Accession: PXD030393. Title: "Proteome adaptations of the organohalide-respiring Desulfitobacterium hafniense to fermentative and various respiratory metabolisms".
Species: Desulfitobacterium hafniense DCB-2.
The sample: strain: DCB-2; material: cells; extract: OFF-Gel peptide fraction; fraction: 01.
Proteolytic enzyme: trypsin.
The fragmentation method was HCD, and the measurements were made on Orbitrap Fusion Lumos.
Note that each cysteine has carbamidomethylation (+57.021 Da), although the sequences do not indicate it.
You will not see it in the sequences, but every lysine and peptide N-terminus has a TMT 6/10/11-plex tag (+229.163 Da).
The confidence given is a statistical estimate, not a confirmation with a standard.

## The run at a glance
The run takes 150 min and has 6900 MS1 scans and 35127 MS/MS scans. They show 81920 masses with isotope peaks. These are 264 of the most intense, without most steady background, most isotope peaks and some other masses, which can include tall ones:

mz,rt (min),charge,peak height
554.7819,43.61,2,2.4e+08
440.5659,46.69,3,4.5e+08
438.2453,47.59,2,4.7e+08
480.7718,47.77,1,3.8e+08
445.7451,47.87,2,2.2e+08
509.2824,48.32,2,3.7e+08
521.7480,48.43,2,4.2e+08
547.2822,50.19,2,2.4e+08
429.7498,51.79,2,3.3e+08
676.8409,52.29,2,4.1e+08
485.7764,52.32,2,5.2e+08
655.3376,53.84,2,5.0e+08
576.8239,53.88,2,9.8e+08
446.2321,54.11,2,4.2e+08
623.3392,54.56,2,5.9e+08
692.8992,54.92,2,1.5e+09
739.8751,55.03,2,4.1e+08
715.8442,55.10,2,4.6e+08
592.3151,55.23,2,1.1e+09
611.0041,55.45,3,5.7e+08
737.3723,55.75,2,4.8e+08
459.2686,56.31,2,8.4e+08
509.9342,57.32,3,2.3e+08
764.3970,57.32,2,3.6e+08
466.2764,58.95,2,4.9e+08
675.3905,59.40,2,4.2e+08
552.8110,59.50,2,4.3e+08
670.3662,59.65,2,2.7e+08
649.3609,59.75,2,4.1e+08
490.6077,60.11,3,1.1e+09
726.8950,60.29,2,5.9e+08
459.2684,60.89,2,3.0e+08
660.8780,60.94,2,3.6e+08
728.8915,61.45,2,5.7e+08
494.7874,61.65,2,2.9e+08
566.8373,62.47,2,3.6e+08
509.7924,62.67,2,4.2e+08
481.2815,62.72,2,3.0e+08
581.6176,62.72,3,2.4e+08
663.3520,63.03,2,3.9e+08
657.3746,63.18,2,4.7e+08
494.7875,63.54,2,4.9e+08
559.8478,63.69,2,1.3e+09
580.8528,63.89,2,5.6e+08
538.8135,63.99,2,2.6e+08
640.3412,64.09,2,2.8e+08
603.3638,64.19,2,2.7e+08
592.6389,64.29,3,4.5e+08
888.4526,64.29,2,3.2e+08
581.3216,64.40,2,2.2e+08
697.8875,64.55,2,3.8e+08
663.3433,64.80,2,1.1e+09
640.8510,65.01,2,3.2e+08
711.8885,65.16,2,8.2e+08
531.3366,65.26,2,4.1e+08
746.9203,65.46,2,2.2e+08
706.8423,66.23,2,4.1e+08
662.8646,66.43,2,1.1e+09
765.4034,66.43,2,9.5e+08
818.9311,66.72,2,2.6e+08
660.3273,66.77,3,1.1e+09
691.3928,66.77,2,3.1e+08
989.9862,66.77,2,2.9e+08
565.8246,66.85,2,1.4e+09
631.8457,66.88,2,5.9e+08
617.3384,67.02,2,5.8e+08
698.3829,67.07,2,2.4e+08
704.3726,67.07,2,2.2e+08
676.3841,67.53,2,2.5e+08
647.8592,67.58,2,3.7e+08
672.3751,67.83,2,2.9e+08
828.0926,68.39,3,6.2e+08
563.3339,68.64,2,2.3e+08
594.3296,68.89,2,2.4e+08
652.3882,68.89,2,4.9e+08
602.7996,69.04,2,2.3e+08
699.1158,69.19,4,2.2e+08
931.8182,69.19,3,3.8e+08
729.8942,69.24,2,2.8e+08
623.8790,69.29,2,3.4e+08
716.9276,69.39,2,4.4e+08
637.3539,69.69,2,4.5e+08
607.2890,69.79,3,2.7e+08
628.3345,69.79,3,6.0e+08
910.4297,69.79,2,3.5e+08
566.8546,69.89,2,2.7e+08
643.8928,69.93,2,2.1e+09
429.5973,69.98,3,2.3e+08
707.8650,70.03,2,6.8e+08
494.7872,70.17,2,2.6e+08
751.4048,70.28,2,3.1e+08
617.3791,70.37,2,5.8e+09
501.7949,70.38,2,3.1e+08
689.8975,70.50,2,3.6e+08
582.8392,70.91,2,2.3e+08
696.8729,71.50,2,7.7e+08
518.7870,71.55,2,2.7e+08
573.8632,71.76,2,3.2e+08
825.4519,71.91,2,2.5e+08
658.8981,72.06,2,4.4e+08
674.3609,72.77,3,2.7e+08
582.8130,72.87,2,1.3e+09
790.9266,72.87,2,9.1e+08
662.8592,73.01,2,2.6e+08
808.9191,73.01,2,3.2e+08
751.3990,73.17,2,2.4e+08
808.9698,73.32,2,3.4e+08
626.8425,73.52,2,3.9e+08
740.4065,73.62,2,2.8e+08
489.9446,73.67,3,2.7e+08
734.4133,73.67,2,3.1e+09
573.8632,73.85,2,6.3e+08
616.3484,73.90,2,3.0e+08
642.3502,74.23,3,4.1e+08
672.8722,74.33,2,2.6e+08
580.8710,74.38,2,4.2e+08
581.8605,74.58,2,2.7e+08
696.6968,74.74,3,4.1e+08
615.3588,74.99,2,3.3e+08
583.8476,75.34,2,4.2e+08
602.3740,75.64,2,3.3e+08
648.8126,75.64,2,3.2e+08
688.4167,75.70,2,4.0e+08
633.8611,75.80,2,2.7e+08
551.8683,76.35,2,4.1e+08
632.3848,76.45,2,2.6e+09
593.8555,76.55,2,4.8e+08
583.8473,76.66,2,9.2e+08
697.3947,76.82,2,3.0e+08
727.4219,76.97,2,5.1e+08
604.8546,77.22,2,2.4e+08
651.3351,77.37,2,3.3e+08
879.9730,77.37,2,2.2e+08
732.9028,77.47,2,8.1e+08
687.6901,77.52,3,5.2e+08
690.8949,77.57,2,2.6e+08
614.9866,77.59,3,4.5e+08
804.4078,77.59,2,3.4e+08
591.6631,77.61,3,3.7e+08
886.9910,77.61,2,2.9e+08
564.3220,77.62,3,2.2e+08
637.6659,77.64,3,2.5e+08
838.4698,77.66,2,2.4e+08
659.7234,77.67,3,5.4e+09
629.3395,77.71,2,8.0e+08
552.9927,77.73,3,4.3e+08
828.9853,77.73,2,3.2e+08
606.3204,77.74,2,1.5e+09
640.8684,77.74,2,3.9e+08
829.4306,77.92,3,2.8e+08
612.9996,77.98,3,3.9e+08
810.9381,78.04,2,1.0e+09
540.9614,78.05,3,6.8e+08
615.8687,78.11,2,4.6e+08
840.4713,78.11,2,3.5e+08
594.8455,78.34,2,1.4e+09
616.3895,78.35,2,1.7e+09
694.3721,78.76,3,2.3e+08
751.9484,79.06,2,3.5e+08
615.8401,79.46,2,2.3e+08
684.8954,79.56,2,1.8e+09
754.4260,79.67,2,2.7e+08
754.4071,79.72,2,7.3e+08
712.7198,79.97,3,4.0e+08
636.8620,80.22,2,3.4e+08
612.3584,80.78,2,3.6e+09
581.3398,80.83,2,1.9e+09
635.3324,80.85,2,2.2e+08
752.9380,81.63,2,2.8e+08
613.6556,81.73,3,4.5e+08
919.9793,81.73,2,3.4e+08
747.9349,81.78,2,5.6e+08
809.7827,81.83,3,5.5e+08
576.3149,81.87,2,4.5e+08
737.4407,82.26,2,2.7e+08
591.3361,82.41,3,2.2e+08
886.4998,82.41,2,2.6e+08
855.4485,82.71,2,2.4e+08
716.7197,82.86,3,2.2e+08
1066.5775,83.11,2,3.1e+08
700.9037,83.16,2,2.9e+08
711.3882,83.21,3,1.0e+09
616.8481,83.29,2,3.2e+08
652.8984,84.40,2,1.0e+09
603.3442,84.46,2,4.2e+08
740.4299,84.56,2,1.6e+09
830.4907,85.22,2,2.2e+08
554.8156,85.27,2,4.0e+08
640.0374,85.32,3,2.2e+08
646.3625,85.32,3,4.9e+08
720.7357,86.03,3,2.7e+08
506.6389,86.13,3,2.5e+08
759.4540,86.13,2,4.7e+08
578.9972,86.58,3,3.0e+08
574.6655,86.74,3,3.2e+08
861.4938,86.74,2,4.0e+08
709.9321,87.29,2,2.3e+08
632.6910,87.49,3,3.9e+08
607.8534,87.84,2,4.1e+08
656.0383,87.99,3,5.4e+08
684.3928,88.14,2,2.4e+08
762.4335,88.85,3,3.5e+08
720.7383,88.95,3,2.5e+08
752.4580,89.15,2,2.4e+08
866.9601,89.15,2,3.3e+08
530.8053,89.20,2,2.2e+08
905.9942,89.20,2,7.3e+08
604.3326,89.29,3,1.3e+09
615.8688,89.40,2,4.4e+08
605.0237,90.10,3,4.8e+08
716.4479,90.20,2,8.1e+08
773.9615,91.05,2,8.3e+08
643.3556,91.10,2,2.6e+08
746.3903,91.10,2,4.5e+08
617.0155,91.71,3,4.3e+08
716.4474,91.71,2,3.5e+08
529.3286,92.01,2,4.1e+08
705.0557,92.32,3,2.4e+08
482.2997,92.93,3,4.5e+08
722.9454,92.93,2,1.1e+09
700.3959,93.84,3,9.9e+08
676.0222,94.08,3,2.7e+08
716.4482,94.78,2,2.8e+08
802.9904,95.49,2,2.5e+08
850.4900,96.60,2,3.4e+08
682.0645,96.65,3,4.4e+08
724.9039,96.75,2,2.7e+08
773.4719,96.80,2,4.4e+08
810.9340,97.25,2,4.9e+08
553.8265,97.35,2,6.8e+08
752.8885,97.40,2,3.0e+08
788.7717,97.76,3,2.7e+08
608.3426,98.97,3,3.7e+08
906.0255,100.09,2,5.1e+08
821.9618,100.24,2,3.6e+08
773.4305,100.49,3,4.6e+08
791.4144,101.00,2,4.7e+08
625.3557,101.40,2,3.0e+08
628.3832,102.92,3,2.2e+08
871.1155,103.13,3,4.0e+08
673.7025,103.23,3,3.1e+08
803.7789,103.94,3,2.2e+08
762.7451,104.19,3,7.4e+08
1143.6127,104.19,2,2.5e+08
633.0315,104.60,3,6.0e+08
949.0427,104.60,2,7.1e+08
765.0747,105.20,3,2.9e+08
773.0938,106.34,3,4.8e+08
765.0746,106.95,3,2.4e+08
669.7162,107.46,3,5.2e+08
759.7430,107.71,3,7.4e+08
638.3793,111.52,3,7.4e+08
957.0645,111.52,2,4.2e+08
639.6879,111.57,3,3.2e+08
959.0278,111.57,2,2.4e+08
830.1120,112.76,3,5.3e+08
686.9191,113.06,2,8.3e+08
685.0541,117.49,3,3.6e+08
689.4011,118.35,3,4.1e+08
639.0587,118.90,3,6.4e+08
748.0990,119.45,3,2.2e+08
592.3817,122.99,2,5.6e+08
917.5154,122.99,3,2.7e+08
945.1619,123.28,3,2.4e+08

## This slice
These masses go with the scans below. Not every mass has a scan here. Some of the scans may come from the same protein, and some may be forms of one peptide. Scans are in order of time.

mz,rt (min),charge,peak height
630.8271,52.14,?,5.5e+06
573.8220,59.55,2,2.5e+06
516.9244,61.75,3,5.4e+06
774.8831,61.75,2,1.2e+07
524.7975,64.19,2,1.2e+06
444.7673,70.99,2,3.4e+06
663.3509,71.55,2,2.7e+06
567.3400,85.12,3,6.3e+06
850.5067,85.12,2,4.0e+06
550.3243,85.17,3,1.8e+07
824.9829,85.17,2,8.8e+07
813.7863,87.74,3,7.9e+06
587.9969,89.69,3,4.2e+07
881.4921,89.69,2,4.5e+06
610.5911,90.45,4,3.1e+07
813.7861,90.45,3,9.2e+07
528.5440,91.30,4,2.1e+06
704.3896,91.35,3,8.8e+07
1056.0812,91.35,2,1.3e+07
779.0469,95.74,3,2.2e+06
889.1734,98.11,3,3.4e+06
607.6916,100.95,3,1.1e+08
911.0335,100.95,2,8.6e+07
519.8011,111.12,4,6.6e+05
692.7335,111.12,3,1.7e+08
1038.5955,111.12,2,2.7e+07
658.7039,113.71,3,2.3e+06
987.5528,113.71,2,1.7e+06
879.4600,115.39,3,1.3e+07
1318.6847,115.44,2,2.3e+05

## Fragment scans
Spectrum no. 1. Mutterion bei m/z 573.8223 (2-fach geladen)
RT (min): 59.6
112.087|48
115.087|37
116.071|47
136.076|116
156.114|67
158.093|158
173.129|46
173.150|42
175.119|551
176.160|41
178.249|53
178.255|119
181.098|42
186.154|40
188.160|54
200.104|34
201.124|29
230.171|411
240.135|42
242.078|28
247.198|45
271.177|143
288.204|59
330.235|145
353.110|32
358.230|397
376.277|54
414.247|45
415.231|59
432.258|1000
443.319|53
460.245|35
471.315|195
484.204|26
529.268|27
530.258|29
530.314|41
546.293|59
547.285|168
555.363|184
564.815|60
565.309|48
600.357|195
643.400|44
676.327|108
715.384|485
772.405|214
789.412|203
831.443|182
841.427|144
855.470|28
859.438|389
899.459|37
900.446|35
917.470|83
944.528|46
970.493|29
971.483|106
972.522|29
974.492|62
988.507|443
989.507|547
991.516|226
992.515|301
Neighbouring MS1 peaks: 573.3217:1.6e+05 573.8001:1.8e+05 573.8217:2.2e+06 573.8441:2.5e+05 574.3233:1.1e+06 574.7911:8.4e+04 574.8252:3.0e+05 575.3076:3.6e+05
Fragment matches:
imm. R-NH3	112.087
y1-NH3+	158.093
int(SL-CO)	173.129
y1+	175.119
int(SL)	201.124
whole tag	230.171
y2-NH3+	271.177
y2+	288.204
a1+	330.235
b1+	358.230
y4-H2O+	414.247
y4-NH3+	415.231
y4+	432.258
a2+	443.319
b2+	471.315
y5-NH3+	530.258
y5+	547.285
precursor-H2O++	564.815
precursor-NH3++	565.309
b3+	600.357
y6+	676.327
b4+	715.384
b5+	772.405
y7+	789.412
a6+	831.443
b6-H2O+	841.427
b6+	859.438
a7+	944.528
b7+	972.522
Rank 1: QIEDGSLR
Estimated confidence: 0.99
From: Beta sliding clamp (Dhaf_0002, B8FXW7)

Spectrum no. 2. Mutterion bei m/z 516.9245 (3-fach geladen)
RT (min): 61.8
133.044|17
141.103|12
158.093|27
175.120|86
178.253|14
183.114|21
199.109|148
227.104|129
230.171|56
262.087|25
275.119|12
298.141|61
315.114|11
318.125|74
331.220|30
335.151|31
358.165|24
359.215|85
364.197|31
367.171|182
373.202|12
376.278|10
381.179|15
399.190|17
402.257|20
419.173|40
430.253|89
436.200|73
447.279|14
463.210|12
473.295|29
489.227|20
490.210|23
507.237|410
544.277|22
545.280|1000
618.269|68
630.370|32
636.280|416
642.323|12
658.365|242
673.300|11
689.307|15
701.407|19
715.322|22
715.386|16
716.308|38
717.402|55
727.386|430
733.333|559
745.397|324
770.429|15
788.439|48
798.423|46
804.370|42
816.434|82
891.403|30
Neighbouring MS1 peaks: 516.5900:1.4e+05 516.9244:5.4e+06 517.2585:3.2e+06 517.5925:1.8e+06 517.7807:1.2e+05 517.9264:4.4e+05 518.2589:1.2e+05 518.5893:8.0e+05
Fragment matches:
imm. C(cam)	133.044
y1-NH3+	158.093
y1+	175.120
int(PE-CO)	199.109
int(PE)	227.104
whole tag	230.171
int(TC)	262.087
int(APE)	298.141
y2-NH3+	318.125
a1+	331.220
y2+	335.151
y6-H2O++	358.165
b1+	359.215
y6++	367.171
int(PEAT)	399.190
a2+	402.257
y3-NH3+	419.173
b2+	430.253
y3+	436.200
y4-H2O+	489.227
y4-NH3+	490.210
y4+	507.237
b3+	545.280
y5-H2O+	618.269
a4+	630.370
y5+	636.280
b4+	658.365
y6-H2O+	715.322
y6-NH3+	716.308
a5+	717.402
b5-H2O+	727.386
y6+	733.333
b5+	745.397
a6+	788.439
b6-H2O+	798.423
y7+	804.370
b6+	816.434
y8+	891.403
Rank 1: EADISAPEATCR
Estimated confidence: 0.99
From: Acetate kinase (ackA, B8FRT2)

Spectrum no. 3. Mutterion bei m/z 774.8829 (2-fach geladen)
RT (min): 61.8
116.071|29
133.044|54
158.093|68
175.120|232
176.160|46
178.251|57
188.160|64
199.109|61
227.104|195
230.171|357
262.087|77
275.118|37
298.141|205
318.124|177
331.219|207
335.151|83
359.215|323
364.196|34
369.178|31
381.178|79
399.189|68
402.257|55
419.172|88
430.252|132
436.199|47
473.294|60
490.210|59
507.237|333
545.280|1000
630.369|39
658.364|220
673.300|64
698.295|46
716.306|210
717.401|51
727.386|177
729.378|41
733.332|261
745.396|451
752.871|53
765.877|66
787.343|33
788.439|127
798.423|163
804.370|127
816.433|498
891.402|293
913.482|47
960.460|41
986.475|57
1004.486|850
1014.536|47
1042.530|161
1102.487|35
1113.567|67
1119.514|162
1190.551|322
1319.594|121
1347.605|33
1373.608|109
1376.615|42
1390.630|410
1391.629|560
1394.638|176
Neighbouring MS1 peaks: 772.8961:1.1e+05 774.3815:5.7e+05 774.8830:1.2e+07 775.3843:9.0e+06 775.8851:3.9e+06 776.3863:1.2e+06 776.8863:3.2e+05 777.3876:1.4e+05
The same neutral mass as scan 2, at another charge and at about the same time. The peaks in common include that scan's b6+, y1+, y2+, y3+, y4+, y6+, y7+ and y8+.
Fragment matches:
imm. C(cam)	133.044
y1-NH3+	158.093
y1+	175.120
int(PE-CO)	199.109
int(PE)	227.104
whole tag	230.171
int(TC)	262.087
int(APE)	298.141
y2-NH3+	318.124
a1+	331.219
y2+	335.151
b1+	359.215
int(APEA)	369.178
int(PEAT)	399.189
a2+	402.257
y3-NH3+	419.172
b2+	430.252
y3+	436.199
y4-NH3+	490.210
y4+	507.237
b3+	545.280
a4+	630.369
b4+	658.364
y6-NH3+	716.306
a5+	717.401
b5-H2O+	727.386
y6+	733.332
b5+	745.396
precursor-H2O++	765.877
y7-NH3+	787.343
a6+	788.439
b6-H2O+	798.423
y7+	804.370
b6+	816.433
y8+	891.402
b7+	913.482
y9-H2O+	986.475
y9+	1004.486
a8+	1014.536
b8+	1042.530
y10-NH3+	1102.487
b9+	1113.567
y10+	1119.514
y11+	1190.551
Rank 1: EADISAPEATCR
Estimated confidence: 0.99
From: Acetate kinase (ackA, B8FRT2)

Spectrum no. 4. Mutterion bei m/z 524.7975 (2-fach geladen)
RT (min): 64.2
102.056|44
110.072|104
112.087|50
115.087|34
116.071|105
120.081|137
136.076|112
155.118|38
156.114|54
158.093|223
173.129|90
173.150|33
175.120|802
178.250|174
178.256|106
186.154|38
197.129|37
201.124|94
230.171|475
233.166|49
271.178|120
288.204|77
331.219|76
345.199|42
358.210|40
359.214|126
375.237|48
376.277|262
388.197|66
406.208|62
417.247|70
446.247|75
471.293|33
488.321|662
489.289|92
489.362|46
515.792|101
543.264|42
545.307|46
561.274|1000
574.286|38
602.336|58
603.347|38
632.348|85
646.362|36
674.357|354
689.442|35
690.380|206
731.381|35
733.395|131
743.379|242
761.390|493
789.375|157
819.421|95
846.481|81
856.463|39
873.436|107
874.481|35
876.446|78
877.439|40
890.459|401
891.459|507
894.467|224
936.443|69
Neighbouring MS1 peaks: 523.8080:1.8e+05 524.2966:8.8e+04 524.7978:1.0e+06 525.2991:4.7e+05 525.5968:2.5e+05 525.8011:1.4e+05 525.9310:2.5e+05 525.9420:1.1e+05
Fragment matches:
imm. E	102.056
imm. R-NH3	112.087
y1-NH3+	158.093
int(LS-CO)	173.129
y1+	175.120
int(LS)	201.124
whole tag	230.171
y2-NH3+	271.178
y2+	288.204
a1+	331.219
y3-NH3+	358.210
b1+	359.214
y3+	375.237
b2+	446.247
y4-NH3+	471.293
y4+	488.321
precursor-H2O++	515.792
b3-H2O+	543.264
b3+	561.274
y5+	603.347
a4+	646.362
b4+	674.357
y6+	690.380
a5+	733.395
b5-H2O+	743.379
b5+	761.390
a6+	846.481
b6-H2O+	856.463
b6+	874.481
Rank 1: ESDLSLR
Estimated confidence: 0.99
From: Beta sliding clamp (Dhaf_0002, B8FXW7)

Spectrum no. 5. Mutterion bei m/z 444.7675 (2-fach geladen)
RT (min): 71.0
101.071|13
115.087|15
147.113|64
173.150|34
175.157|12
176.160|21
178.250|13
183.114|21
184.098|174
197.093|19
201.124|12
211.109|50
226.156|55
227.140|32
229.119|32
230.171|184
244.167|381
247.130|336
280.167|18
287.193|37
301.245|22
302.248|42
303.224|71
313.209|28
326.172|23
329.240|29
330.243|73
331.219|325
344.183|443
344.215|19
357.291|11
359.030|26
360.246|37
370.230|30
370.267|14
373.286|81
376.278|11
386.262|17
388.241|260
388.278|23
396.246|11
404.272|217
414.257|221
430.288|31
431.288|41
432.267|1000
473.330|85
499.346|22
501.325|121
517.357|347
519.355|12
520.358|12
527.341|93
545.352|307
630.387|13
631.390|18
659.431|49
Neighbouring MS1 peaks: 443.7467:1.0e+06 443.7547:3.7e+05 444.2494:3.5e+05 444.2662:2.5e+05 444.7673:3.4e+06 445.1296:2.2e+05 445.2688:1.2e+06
Fragment matches: no ion series assigned
Rank 1: unassigned

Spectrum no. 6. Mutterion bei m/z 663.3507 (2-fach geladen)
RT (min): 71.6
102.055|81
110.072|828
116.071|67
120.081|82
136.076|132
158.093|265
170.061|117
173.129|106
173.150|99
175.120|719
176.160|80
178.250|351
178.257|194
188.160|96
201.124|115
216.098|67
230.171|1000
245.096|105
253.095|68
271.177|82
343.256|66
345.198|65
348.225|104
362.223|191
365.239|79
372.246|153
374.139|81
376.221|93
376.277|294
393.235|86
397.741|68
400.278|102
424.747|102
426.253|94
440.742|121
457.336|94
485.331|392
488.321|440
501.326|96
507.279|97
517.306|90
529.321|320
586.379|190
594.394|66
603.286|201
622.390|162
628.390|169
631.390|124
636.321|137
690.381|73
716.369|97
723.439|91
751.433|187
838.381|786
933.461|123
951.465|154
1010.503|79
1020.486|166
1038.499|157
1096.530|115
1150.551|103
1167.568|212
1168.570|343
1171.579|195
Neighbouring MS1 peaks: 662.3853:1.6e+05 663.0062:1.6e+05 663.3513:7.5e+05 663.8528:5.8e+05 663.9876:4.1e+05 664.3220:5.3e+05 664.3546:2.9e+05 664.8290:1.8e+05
Against scan 4, this peptide measures about 277.11 Da heavier. The peaks in common include scan 4's y1+, y4+ and y6+. Shifted by that mass: that scan's b1+ to 636.321 (b3+ here), b3+ to 838.381 (b5+ here), b4+ to 951.465 (b6+ here), b5+ to 1038.499 (b7+ here).
Fragment matches:
imm. E	102.055
imm. Y	136.076
y1-NH3+	158.093
y1+	175.120
whole tag	230.171
y2-NH3+	271.177
a1+	365.239
b1+	393.235
y4+	488.321
b2+	507.279
b3+	636.321
y6+	690.381
b5+	838.381
y8+	933.461
b6+	951.465
a7+	1010.503
b7-H2O+	1020.486
b7+	1038.499
Rank 1: YNESDLSLR
Estimated confidence: 0.99
From: Beta sliding clamp (Dhaf_0002, B8FXW7)

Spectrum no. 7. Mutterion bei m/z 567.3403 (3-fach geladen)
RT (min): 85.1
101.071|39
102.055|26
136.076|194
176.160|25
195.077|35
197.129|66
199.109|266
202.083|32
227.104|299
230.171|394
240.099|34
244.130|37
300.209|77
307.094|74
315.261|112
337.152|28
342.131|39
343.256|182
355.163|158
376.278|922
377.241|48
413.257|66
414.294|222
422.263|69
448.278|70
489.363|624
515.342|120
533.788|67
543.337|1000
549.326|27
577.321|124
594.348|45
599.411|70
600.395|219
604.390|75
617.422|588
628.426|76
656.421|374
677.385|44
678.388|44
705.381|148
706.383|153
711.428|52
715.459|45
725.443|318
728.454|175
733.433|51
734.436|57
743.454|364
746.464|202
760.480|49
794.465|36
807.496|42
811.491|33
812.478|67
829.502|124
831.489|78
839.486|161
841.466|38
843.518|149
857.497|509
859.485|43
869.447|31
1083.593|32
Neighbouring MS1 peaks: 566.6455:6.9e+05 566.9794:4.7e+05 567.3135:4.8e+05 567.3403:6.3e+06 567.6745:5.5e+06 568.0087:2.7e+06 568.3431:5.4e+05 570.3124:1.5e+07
Fragment matches:
imm. Q	101.071
imm. E	102.055
int(PE-CO)	199.109
int(SN)	202.083
int(PE)	227.104
whole tag	230.171
a1+	315.261
int(PEQ-H2O)	337.152
b1+	343.256
int(PEQ)	355.163
y1+	376.278
y5-H2O++	413.257
b2+	414.294
y5++	422.263
y2+	489.363
a3+	515.342
b3+	543.337
y3-H2O+	599.411
y3-NH3+	600.395
y3+	617.422
a4+	628.426
b4+	656.421
a5+	715.459
b5-H2O+	725.443
y4-H2O+	728.454
b5+	743.454
y4+	746.464
a6+	829.502
b6-H2O+	839.486
y5+	843.518
b6+	857.497
b8+	1083.593
Rank 1: IAEISNPEQIK
Estimated confidence: 0.99
From: Beta sliding clamp (Dhaf_0002, B8FXW7)

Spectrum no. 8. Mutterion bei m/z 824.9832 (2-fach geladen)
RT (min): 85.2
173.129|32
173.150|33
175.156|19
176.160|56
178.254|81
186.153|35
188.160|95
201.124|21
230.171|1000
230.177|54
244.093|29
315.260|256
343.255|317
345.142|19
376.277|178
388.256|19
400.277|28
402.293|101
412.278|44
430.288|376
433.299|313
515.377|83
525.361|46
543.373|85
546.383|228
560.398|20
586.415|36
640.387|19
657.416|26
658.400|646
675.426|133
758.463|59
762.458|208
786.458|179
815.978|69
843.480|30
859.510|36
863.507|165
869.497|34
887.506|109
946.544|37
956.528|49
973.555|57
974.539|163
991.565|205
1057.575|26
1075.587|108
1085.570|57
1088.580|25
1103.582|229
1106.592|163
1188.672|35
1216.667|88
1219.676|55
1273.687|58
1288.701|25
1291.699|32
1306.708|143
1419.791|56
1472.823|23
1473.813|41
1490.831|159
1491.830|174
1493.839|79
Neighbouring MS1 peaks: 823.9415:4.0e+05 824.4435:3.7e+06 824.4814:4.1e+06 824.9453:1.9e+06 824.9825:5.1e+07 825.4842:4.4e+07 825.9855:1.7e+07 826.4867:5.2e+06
Fragment matches:
int(SI-CO)	173.129
int(SI)	201.124
whole tag	230.171
int(DQ)	244.093
a1+	315.260
b1+	343.255
int(DQT)	345.142
y1+	376.277
a2+	402.293
b2-H2O+	412.278
b2+	430.288
y2+	433.299
a3+	515.377
b3-H2O+	525.361
b3+	543.373
y3+	546.383
b4-H2O+	640.387
y4-H2O+	657.416
b4+	658.400
y4+	675.426
a5+	758.463
y5+	762.458
b5+	786.458
precursor-H2O++	815.978
a6+	859.510
y6+	863.507
b6-H2O+	869.497
b6+	887.506
a7+	946.544
b7-H2O+	956.528
y7-H2O+	973.555
b7+	974.539
y7+	991.565
a8+	1075.587
b8-H2O+	1085.570
y8-H2O+	1088.580
b8+	1103.582
y8+	1106.592
a9+	1188.672
b9+	1216.667
y9+	1219.676
b10+	1273.687
y10-H2O+	1288.701
y10+	1306.708
Rank 1: LSIDQTSELGK
Estimated confidence: 0.99
From: Beta sliding clamp (Dhaf_0002, B8FXW7)

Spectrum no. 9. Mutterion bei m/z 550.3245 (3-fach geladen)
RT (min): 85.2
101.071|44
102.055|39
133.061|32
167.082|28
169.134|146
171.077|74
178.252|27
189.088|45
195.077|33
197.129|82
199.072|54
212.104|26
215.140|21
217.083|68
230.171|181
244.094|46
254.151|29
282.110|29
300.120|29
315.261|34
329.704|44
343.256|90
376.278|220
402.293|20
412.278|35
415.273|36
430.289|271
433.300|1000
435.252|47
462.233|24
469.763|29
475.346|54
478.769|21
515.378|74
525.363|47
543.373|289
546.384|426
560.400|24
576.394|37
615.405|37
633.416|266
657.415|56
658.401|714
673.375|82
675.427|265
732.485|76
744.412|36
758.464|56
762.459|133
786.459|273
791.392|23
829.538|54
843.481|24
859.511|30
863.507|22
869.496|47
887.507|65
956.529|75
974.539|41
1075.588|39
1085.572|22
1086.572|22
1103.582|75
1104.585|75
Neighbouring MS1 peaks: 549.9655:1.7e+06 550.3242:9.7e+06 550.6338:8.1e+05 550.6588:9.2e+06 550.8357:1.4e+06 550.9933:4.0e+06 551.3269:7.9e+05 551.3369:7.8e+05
The same neutral mass as scan 8, in a different charge state and at about the same time. Recurring here: that scan's b7+, b8+, y1+, y2+, y3+, y4+, y5+ and y6+.
Fragment matches:
imm. Q	101.071
imm. E	102.055
int(TS-H2O)	171.077
int(TS)	189.088
int(SE-H2O)	199.072
int(SE)	217.083
whole tag	230.171
int(DQ)	244.094
a1+	315.261
y4-NH3++	329.704
b1+	343.256
y1+	376.278
a2+	402.293
b2-H2O+	412.278
b2+	430.289
y2+	433.300
a3+	515.378
b3-H2O+	525.363
b3+	543.373
y3+	546.384
y4-H2O+	657.415
b4+	658.401
y4+	675.427
a5+	758.464
y5+	762.459
b5+	786.459
a6+	859.511
y6+	863.507
b6-H2O+	869.496
b6+	887.507
b7-H2O+	956.529
b7+	974.539
a8+	1075.588
b8-H2O+	1085.572
b8-H2O+ 13C	1086.572
b8+	1103.582
b8+ 13C	1104.585
Rank 1: LSIDQTSELGK
Estimated confidence: 0.99
From: Beta sliding clamp (Dhaf_0002, B8FXW7)

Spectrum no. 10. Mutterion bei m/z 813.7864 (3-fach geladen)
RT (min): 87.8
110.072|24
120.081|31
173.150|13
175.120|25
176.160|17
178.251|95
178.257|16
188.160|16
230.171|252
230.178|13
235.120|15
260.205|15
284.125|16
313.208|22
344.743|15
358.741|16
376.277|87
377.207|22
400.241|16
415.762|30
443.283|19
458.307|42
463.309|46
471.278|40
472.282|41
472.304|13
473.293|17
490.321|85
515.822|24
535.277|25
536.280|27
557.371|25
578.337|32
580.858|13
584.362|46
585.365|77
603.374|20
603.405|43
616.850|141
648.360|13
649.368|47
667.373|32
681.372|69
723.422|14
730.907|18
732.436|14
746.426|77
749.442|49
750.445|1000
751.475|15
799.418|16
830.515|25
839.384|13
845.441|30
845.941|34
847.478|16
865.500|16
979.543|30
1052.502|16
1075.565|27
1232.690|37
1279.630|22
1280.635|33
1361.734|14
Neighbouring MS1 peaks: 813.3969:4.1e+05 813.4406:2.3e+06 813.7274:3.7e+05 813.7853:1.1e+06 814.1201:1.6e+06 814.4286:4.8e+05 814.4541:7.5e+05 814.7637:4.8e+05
Fragment matches:
imm. F	120.081
whole tag	230.171
b2++	358.741
y1+	376.277
b3++	415.762
b4++	472.304
y2-NH3+	473.293
y2+	490.321
b5++	515.822
y3+	603.405
b7++	616.850
b8++	681.372
b9++	730.907
b3+	830.515
b11++	845.441
b11++ 13C	845.941
y5+	865.500
y6+	979.543
b7+	1232.690
b8+	1361.734
Rank 1: KENLSSDEVNDFLNK
Estimated confidence: 0.99
From: Acetate kinase (ackA, B8FRT2)

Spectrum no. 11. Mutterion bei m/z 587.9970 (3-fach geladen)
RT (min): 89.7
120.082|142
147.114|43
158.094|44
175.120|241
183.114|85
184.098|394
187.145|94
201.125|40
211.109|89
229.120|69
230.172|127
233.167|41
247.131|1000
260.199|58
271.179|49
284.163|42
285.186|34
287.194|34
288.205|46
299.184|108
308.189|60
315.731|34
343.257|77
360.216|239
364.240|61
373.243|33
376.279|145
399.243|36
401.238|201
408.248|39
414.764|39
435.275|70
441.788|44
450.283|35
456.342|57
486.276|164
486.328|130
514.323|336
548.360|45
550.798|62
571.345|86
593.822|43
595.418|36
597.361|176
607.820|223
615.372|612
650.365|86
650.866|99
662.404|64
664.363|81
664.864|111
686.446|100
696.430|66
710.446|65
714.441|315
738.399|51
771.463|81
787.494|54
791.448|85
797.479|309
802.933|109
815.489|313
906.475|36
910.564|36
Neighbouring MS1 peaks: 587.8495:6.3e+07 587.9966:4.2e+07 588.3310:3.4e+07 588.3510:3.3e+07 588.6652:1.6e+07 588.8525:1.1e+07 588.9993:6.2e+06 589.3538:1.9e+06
Fragment matches:
imm. F	120.082
y1-NH3+	158.094
y1+	175.120
whole tag	230.172
y2-NH3+	271.179
y2+	288.205
b1+	343.257
b4++	364.240
y3+	435.275
b2+	456.342
b6++	486.276
y4+	548.360
b7++	550.798
b3-NH3+	595.418
b8++	607.820
y5+	662.404
b9++	664.363
b9++ 13C	664.864
b4-NH3+	710.446
y6+	791.448
y7+	906.475
Rank 1: LLRDEDENLFIR
Estimated confidence: 0.99
From: Beta sliding clamp (Dhaf_0002, B8FXW7)

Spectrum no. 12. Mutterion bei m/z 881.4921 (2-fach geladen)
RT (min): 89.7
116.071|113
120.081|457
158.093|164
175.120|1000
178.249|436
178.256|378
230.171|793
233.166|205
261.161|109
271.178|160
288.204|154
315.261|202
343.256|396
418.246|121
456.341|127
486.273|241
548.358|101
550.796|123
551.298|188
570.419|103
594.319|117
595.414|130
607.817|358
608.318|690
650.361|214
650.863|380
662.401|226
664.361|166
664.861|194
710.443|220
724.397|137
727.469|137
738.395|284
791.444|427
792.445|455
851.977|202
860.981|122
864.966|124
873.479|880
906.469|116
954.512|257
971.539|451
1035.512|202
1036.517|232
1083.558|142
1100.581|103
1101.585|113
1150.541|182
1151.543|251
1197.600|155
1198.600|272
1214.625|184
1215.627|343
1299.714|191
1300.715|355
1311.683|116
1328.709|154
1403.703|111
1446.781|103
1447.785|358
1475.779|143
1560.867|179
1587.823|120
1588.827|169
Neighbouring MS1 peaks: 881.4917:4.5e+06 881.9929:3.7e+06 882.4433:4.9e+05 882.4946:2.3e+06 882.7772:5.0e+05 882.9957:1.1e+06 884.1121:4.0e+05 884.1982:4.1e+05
Same neutral mass as scan 11, at another charge and at about the same time. Recurring here: scan 11's b8++, b9++, y1+, y2+, y4+, y5+, y6+ and y7+.
Fragment matches:
imm. F	120.081
y1-NH3+	158.093
y1+	175.120
whole tag	230.171
int(LF-CO)	233.166
int(LF)	261.161
y2-NH3+	271.178
y2+	288.204
a1+	315.261
b1+	343.256
y3-NH3+	418.246
b2+	456.341
b6++	486.273
y4+	548.358
b7++	550.796
b3-NH3+	595.414
b8++	607.817
y5+	662.401
b9++	664.361
b9++ 13C	664.861
b4-NH3+	710.443
b4+	727.469
y6+	791.444
y7+	906.469
b6-NH3+	954.512
b6+	971.539
y8+	1035.512
y8+ 13C	1036.517
b7-NH3+	1083.558
b7+	1100.581
b7+ 13C	1101.585
y9+	1150.541
y9+ 13C	1151.543
b8-NH3+	1197.600
b8+	1214.625
Rank 1: LLRDEDENLFIR
Estimated confidence: 0.99
From: Beta sliding clamp (Dhaf_0002, B8FXW7)

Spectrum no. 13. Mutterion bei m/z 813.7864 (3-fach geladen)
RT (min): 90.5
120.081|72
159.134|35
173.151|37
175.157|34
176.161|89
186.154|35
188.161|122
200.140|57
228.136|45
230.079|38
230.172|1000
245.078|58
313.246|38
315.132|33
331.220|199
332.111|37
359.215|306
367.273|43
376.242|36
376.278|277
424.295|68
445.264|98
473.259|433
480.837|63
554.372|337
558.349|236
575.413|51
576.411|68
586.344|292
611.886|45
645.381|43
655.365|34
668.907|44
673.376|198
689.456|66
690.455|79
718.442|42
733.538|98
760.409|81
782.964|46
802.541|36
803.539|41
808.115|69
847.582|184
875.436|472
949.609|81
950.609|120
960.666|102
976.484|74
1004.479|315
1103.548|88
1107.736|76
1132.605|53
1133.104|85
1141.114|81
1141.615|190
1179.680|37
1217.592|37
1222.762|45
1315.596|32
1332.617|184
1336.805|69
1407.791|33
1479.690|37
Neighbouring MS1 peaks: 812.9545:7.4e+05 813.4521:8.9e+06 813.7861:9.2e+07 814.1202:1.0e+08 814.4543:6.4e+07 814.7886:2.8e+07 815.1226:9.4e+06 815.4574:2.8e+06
Fragment matches:
imm. F	120.081
int(NL-CO)	200.140
int(NL)	228.136
int(ND)	230.079
whole tag	230.172
int(DE)	245.078
a1+	331.220
int(SDE)	332.111
b1+	359.215
y2++	367.273
y1+	376.278
y3++	424.295
a2+	445.264
b2+	473.259
y4++	480.837
y5++	554.372
a3+	558.349
b3+	586.344
y6++	611.886
a4+	645.381
b4-H2O+	655.365
y7++	668.907
b4+	673.376
y8++	718.442
y2+	733.538
b5+	760.409
y9++	782.964
precursor-NH3+++	808.115
y3+	847.582
b6+	875.436
y4+	960.666
a7+	976.484
b7+	1004.479
b8+	1103.548
y5+	1107.736
b9+	1217.592
y6+	1222.762
b10-NH3+	1315.596
b10+	1332.617
y7+	1336.805
b11+	1479.690
Rank 1: ENLSSDEVNDFLNKK
Estimated confidence: 0.99
From: Acetate kinase (ackA, B8FRT2)

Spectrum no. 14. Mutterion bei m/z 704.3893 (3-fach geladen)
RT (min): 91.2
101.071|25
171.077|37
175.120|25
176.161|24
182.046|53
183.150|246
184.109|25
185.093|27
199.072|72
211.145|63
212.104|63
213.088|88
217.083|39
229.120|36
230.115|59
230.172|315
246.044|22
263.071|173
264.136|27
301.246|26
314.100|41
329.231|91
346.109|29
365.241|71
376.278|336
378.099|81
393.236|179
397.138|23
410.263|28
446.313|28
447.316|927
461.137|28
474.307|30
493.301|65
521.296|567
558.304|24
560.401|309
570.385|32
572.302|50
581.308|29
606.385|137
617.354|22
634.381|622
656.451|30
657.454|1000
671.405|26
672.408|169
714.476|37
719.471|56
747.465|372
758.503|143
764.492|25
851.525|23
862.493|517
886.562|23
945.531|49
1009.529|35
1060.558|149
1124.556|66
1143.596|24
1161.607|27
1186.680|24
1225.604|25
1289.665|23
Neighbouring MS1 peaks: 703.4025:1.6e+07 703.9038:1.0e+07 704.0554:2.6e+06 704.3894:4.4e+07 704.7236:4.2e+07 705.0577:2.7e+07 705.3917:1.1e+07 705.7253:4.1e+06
Fragment matches:
imm. Q	101.071
int(PI-CO)	183.150
int(DT-H2O)	199.072
int(PI)	211.145
int(TQ-H2O)	212.104
int(DT)	217.083
int(LD)	229.120
int(TQ)	230.115
whole tag	230.172
int(DM[+15.9949])	263.071
y4++	329.231
a1+	365.241
y1+	376.278
int(DM[+15.9949]D)	378.099
b1+	393.236
y2+	447.316
a2+	493.301
b2+	521.296
y3+	560.401
a3+	606.385
b3-NH3+	617.354
b3+	634.381
y4+	657.454
a4+	719.471
b4+	747.465
y5+	758.503
b5+	862.493
y6+	886.562
b6-CH4SO+	945.531
b6+	1009.529
b7-CH4SO+	1060.558
b7+	1124.556
b8-CH4SO+	1161.607
b8+	1225.604
b9-CH4SO+	1289.665
Rank 1: YQLLDM[+15.9949]DTQTPIAK
Estimated confidence: 0.99
From: Acetate kinase (ackA, B8FRT2)

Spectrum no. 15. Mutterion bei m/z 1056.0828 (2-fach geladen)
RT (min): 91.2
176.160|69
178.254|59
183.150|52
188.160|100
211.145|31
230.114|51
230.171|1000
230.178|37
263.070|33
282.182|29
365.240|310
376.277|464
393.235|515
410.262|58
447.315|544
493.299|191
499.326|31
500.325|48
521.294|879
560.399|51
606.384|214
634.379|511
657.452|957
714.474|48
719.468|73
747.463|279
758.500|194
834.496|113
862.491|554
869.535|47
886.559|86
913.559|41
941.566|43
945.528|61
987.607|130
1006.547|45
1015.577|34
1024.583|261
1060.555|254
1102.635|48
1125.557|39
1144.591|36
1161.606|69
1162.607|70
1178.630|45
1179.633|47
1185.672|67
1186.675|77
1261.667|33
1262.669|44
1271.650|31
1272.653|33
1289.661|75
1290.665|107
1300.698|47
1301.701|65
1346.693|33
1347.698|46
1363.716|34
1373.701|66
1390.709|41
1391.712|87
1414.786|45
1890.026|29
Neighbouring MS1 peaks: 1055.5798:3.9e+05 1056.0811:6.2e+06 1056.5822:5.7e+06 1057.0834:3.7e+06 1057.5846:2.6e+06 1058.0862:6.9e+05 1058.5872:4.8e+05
The same neutral mass as scan 14, in a different charge state and at about the same time. Shared peaks include that scan's b4+, b5+, y1+, y2+, y3+, y4+, y5+ and y6+.
Fragment matches:
int(PI-CO)	183.150
int(PI)	211.145
int(TQ)	230.114
whole tag	230.171
int(DM[+15.9949])	263.070
int(PIA)	282.182
a1+	365.240
y1+	376.277
b1+	393.235
y2+	447.315
a2+	493.299
b2+	521.294
y3+	560.399
a3+	606.384
b3+	634.379
y4+	657.452
a4+	719.468
b4+	747.463
y5+	758.500
a5+	834.496
b5+	862.491
y6-NH3+	869.535
y6+	886.559
b6-CH4SO+	945.528
y7+	987.607
b7-CH4SO+	1060.555
y8+	1102.635
b8-CH4SO+	1161.606
b8-CH4SO+ 13C	1162.607
y9-CH4SO+	1185.672
y9-CH4SO+ 13C	1186.675
b9-CH4SO+	1289.661
b9-CH4SO+ 13C	1290.665
y10-CH4SO+	1300.698
y10-CH4SO+ 13C	1301.701
y10-H2O+	1346.693
y10-H2O+ 13C	1347.698
b10-CH4SO+	1390.709
Rank 1: YQLLDM[+15.9949]DTQTPIAK
Estimated confidence: 0.99
From: Acetate kinase (ackA, B8FRT2)

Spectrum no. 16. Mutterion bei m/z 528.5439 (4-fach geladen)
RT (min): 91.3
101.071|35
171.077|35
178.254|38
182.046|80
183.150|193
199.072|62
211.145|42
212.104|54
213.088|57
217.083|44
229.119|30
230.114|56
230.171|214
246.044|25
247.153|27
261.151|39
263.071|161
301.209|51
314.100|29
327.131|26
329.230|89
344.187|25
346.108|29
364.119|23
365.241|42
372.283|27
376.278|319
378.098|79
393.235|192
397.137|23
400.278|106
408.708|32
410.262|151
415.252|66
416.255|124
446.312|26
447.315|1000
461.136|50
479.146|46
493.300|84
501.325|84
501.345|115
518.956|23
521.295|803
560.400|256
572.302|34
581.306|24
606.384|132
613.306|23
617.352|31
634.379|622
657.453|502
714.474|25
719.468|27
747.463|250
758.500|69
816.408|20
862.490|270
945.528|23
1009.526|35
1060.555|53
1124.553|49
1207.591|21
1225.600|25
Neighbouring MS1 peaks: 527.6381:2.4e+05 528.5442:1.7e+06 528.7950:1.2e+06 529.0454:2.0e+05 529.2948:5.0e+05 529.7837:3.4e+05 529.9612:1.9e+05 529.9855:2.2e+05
The same neutral mass as scan 14, at another charge and at about the same time. The peaks in common include that scan's b7+, b8+, y1+, y2+, y3+, y4+, y4++ and y5+.
Fragment matches:
imm. Q	101.071
int(PI-CO)	183.150
int(DT-H2O)	199.072
int(PI)	211.145
int(TQ-H2O)	212.104
int(DT)	217.083
int(LD)	229.119
int(TQ)	230.114
whole tag	230.171
int(DM[+15.9949])	263.071
y4++	329.230
int(M[+15.9949]DT-H2O)	346.108
int(M[+15.9949]DT)	364.119
a1+	365.241
y1+	376.278
int(DM[+15.9949]D)	378.098
b1+	393.235
y2+	447.315
int(DM[+15.9949]DT)	479.146
a2+	493.300
b2+	521.295
y3+	560.400
a3+	606.384
b3-NH3+	617.352
b3+	634.379
y4+	657.453
a4+	719.468
b4+	747.463
y5+	758.500
b5+	862.490
b6-CH4SO+	945.528
b6+	1009.526
b7-CH4SO+	1060.555
b7+	1124.553
b8-H2O+	1207.591
b8+	1225.600
Rank 1: YQLLDM[+15.9949]DTQTPIAK
Estimated confidence: 0.99
From: Acetate kinase (ackA, B8FRT2)

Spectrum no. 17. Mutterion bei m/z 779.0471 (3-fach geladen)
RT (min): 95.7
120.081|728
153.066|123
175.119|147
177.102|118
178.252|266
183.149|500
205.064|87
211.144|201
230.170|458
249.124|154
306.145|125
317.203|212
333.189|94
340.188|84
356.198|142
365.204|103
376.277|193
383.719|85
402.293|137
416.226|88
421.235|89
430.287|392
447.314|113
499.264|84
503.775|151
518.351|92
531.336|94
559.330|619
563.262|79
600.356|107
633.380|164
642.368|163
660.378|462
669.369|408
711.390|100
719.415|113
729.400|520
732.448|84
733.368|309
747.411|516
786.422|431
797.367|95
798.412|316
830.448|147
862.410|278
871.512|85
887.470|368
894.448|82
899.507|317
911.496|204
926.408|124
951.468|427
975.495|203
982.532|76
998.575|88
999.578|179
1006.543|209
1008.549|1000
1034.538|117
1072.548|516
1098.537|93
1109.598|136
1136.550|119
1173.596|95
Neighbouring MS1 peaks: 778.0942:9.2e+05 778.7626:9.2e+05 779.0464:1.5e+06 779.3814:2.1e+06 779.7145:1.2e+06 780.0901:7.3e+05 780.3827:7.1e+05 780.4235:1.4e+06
Fragment matches:
imm. F	120.081
y1+	175.119
whole tag	230.170
int(GFT)	306.145
b1+	317.203
y3+	333.189
int(PLE)	340.188
a2+	402.293
b2+	430.287
a3+	531.336
b3+	559.330
b4-H2O+	642.368
b4+	660.378
a5+	719.415
b5-H2O+	729.400
b5+	747.411
y7+	797.367
b6-CH4SO+	830.448
b7-CH4SO+	887.470
b6+	894.448
y8+	926.408
b7+	951.468
b8-CH4SO+	1034.538
b8+	1098.537
y10+	1136.550
Rank 1: SIETSM[+15.9949]GFTPLEGLMM[+31.9898]GTR
Estimated confidence: 0.45
Competing matches: SIETSM[+15.9949]GFTPLEGLM[+31.9898]MGTR 0.40
From: Acetate kinase (ackA, B8FRT2)

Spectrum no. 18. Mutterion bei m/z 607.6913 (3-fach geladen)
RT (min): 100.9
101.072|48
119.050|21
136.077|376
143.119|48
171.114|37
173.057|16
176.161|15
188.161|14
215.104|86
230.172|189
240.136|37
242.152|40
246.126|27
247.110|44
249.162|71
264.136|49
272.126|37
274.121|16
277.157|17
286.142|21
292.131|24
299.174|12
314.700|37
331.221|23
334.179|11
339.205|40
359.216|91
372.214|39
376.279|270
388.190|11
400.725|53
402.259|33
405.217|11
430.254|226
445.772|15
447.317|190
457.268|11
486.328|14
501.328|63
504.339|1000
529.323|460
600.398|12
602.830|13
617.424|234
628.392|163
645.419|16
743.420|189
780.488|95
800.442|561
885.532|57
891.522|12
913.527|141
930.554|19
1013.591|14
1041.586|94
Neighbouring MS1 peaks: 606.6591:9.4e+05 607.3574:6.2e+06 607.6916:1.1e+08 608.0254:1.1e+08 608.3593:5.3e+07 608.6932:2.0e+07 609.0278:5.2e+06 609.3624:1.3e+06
Fragment matches:
imm. Q	101.072
imm. Y	136.077
int(AV-CO)	143.119
int(AV)	171.114
int(DG)	173.057
int(VD)	215.104
whole tag	230.172
int(LQ)	242.152
int(YL-CO)	249.162
int(QY-CO)	264.136
int(VDG)	272.126
int(YL)	277.157
int(DGL)	286.142
int(QY)	292.131
int(GLQ)	299.174
a1+	331.221
int(YLG)	334.179
b1+	359.216
y1+	376.279
a2+	402.259
int(LQY)	405.217
b2+	430.254
y2+	447.317
y3-H2O+	486.328
a3+	501.328
y3+	504.339
b3+	529.323
y4-NH3+	600.398
y4+	617.424
b4+	628.392
b5+	743.420
y5+	780.488
b6+	800.442
a7+	885.532
y6-NH3+	891.522
b7+	913.527
a8+	1013.591
b8+	1041.586
Rank 1: EAVVDGLQYLGAK
Estimated confidence: 0.99
From: Acetate kinase (ackA, B8FRT2)

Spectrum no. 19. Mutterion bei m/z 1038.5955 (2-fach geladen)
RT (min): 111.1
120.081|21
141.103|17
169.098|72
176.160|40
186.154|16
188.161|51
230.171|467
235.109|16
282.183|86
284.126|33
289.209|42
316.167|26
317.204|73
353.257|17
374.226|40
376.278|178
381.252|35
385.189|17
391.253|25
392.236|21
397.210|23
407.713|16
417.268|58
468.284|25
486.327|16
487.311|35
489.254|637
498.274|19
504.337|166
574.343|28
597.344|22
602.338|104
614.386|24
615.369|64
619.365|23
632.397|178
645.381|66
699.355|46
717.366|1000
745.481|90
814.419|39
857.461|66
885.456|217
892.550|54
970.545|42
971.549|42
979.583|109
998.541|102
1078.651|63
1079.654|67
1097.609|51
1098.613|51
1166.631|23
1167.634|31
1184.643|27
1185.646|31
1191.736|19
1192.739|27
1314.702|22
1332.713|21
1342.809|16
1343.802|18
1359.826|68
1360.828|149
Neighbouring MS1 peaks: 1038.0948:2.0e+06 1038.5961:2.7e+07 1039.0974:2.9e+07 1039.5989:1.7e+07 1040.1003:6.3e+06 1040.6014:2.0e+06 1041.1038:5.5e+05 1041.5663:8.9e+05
Fragment matches:
imm. F	120.081
int(PA-CO)	141.103
int(PA)	169.098
whole tag	230.171
int(SF)	235.109
int(PAI)	282.183
int(DPA)	284.126
a1+	289.209
b1+	317.204
b2+	374.226
y1+	376.278
int(PAIV)	381.252
int(LDPA)	397.210
int(PAIVS)	468.284
y2-H2O+	486.327
y2-NH3+	487.311
b3+	489.254
y2+	504.337
a4+	574.343
b4+	602.338
y3-H2O+	614.386
y3-NH3+	615.369
y3+	632.397
b5-H2O+	699.355
b5+	717.366
y4+	745.481
b6+	814.419
a7+	857.461
b7+	885.456
y5+	892.550
a8+	970.545
a8+ 13C	971.549
y6+	979.583
b8+	998.541
y7+	1078.651
y7+ 13C	1079.654
b9+	1097.609
b9+ 13C	1098.613
b10-H2O+	1166.631
b10-H2O+ 13C	1167.634
b10+	1184.643
b10+ 13C	1185.646
y8+	1191.736
y8+ 13C	1192.739
y10-NH3+	1342.809
y10-NH3+ 13C	1343.802
y10+	1359.826
Rank 1: SGDLDPAIVSFIQQK
Estimated confidence: 0.99
From: Acetate kinase (ackA, B8FRT2)

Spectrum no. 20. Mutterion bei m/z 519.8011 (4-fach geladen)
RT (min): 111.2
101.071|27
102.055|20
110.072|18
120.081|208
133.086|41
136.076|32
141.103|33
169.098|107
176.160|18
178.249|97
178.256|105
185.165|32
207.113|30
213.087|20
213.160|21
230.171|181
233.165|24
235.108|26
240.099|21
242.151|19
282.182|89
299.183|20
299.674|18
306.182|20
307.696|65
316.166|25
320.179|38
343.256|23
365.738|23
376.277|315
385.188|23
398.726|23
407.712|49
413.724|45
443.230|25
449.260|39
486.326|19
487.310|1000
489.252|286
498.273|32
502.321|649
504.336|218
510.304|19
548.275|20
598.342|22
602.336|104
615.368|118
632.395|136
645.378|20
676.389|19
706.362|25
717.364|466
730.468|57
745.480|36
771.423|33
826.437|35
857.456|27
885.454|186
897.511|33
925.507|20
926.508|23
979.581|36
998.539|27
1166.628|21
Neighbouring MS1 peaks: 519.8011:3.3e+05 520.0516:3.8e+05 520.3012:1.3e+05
Same neutral mass as scan 19, in a different charge state and at about the same time. Recurring here: that scan's b5+, b7+, b8+, y1+, y2+, y3+, y4+ and y6+.
Fragment matches:
imm. Q	101.071
imm. F	120.081
int(PA-CO)	141.103
int(PA)	169.098
int(IV-CO)	185.165
int(SF-CO)	207.113
int(DP)	213.087
int(IV)	213.160
whole tag	230.171
int(SF)	235.108
int(IQ)	242.151
int(PAI)	282.182
y1+	376.277
y2-H2O+	486.326
y2-NH3+	487.310
b3+	489.252
y2+	504.336
b4+	602.336
y3-NH3+	615.368
y3+	632.395
b5+	717.364
y4+	745.480
a7+	857.456
b7+	885.454
y6+	979.581
b8+	998.539
b10-H2O+	1166.628
Rank 1: SGDLDPAIVSFIQQK
Estimated confidence: 0.99
From: Acetate kinase (ackA, B8FRT2)

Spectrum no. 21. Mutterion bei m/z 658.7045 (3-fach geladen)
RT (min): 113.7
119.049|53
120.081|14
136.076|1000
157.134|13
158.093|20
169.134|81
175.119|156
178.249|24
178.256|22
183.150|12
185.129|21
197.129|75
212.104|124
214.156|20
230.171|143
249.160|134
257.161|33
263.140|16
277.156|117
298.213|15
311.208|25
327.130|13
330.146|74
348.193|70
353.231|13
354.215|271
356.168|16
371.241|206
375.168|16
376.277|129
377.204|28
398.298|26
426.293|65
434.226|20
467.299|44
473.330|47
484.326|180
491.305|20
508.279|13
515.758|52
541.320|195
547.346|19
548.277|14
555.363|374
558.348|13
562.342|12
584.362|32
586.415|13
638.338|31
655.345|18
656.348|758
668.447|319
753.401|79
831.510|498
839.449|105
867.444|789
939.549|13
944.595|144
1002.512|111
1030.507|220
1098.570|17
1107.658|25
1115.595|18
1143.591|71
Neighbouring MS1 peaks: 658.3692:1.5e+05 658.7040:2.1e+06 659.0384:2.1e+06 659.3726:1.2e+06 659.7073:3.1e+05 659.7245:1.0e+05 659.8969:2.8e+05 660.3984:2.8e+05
Fragment matches:
imm. Y	136.076
int(LA-CO)	157.134
y1-NH3+	158.093
int(PV-CO)	169.134
y1+	175.119
int(LA)	185.129
int(PV)	197.129
int(PN)	212.104
whole tag	230.171
int(YL-CO)	249.160
y2-NH3+	257.161
int(YL)	277.156
int(LAL)	298.213
int(DPN)	327.130
int(YLA)	348.193
y3-H2O+	353.231
y3-NH3+	354.215
y3+	371.241
int(PNY)	375.168
a2+	398.298
b2+	426.293
y4-NH3+	467.299
y4+	484.326
b3+	541.320
y5+	555.363
b4-H2O+	638.338
b4+	656.348
y6+	668.447
b5+	753.401
y7+	831.510
a6+	839.449
b6+	867.444
y8+	944.595
a7+	1002.512
b7+	1030.507
y9+	1107.658
a8+	1115.595
b8+	1143.591
Rank 1: PVDDPNYLYLALPVR
Estimated confidence: 0.99
From: Beta sliding clamp (Dhaf_0002, B8FXW7)

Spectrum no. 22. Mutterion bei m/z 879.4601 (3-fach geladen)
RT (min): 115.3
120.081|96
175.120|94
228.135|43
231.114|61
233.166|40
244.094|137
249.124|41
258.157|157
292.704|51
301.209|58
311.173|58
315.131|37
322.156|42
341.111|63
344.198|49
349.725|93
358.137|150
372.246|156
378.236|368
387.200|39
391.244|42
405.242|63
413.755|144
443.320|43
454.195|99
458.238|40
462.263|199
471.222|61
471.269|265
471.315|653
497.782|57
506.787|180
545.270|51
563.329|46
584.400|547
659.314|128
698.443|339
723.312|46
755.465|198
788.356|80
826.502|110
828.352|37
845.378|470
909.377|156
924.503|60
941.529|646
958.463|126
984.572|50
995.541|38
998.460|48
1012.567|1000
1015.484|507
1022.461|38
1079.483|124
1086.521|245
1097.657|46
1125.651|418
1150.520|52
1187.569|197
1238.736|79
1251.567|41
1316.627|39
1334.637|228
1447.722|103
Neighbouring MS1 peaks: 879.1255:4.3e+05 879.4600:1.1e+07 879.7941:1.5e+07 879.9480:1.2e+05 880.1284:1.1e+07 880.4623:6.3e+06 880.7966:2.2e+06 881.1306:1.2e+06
Fragment matches:
imm. F	120.081
y1+	175.120
int(LN)	228.135
int(FT-H2O)	231.114
int(EN)	244.094
int(FT)	249.124
y2-CH4SO+	258.157
b1+	301.209
int(GADA)	315.131
y2+	322.156
int(NGAD)	358.137
b2+	372.246
y3-CH4SO+	387.200
a3+	443.320
y4-CH4SO+	458.238
b3+	471.315
y5-CH4SO+	545.270
b4+	584.400
y6-CH4SO+	659.314
b5+	698.443
y6+	723.312
b6+	755.465
y7-CH4SO+	788.356
b7+	826.502
y8-CH4SO+	845.378
y8+	909.377
b8-NH3+	924.503
b8+	941.529
y9-CH4SO+	958.463
a9+	984.572
b9-NH3+	995.541
b9+	1012.567
y10-CH4SO+	1015.484
y9+	1022.461
y10+	1079.483
y11-CH4SO+	1086.521
a10+	1097.657
b10+	1125.651
y11+	1150.520
y12-CH4SO+	1187.569
b11+	1238.736
y12+	1251.567
y13-CH4SO+	1334.637
y14-CH4SO+	1447.722
Rank 1: AAVLNGADAIIFTAGLGENSAEM[+15.9949]R
Estimated confidence: 0.99
From: Acetate kinase (ackA, B8FRT2)

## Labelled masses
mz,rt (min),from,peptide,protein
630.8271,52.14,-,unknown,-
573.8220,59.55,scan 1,QIEDGSLR,Beta sliding clamp (B8FXW7)
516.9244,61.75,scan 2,EADISAPEATCR,ackA
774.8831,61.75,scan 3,EADISAPEATCR,ackA
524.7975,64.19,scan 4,ESDLSLR,Beta sliding clamp (B8FXW7)
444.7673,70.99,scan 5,unknown,-
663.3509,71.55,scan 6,YNESDLSLR,Beta sliding clamp (B8FXW7)
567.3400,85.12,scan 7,IAEISNPEQIK,Beta sliding clamp (B8FXW7)
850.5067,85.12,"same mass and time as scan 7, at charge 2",IAEISNPEQIK,Beta sliding clamp (B8FXW7)
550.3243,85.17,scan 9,LSIDQTSELGK,Beta sliding clamp (B8FXW7)
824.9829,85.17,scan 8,LSIDQTSELGK,Beta sliding clamp (B8FXW7)
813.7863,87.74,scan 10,KENLSSDEVNDFLNK,ackA
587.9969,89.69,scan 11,LLRDEDENLFIR,Beta sliding clamp (B8FXW7)
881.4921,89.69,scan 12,LLRDEDENLFIR,Beta sliding clamp (B8FXW7)
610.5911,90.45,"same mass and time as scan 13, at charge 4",ENLSSDEVNDFLNKK,ackA
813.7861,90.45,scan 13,ENLSSDEVNDFLNKK,ackA
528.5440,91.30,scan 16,YQLLDM[+15.9949]DTQTPIAK,ackA
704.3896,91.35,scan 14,YQLLDM[+15.9949]DTQTPIAK,ackA
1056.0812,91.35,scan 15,YQLLDM[+15.9949]DTQTPIAK,ackA
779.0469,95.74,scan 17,SIETSM[+15.9949]GFTPLEGLMM[+31.9898]GTR (site uncertain),ackA
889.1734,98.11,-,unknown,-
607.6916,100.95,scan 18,EAVVDGLQYLGAK,ackA
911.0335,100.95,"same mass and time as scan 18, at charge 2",EAVVDGLQYLGAK,ackA
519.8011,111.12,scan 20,SGDLDPAIVSFIQQK,ackA
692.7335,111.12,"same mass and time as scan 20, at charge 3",SGDLDPAIVSFIQQK,ackA
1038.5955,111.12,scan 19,SGDLDPAIVSFIQQK,ackA
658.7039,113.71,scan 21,PVDDPNYLYLALPVR,Beta sliding clamp (B8FXW7)
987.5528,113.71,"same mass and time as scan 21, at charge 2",PVDDPNYLYLALPVR,Beta sliding clamp (B8FXW7)
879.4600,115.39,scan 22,AAVLNGADAIIFTAGLGENSAEM[+15.9949]R,ackA
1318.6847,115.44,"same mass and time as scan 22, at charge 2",AAVLNGADAIIFTAGLGENSAEM[+15.9949]R,ackA

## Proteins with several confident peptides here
- Scans 1, 4, 6, 7, 8, 9, 11, 12 and 21: 7 peptides of Beta sliding clamp (Dhaf_0002, B8FXW7). These scans cover residues 99-107, 159-166, 179-189, 205-216, 291-301 and 351-365 of its 367 residues.
- Scans 2, 3, 10, 13, 14, 15, 16, 17, 18, 19, 20 and 22: 8 peptides of Acetate kinase (ackA, B8FRT2). These scans cover residues 15-28, 223-271, 317-353 and 365-376 of its 399 residues.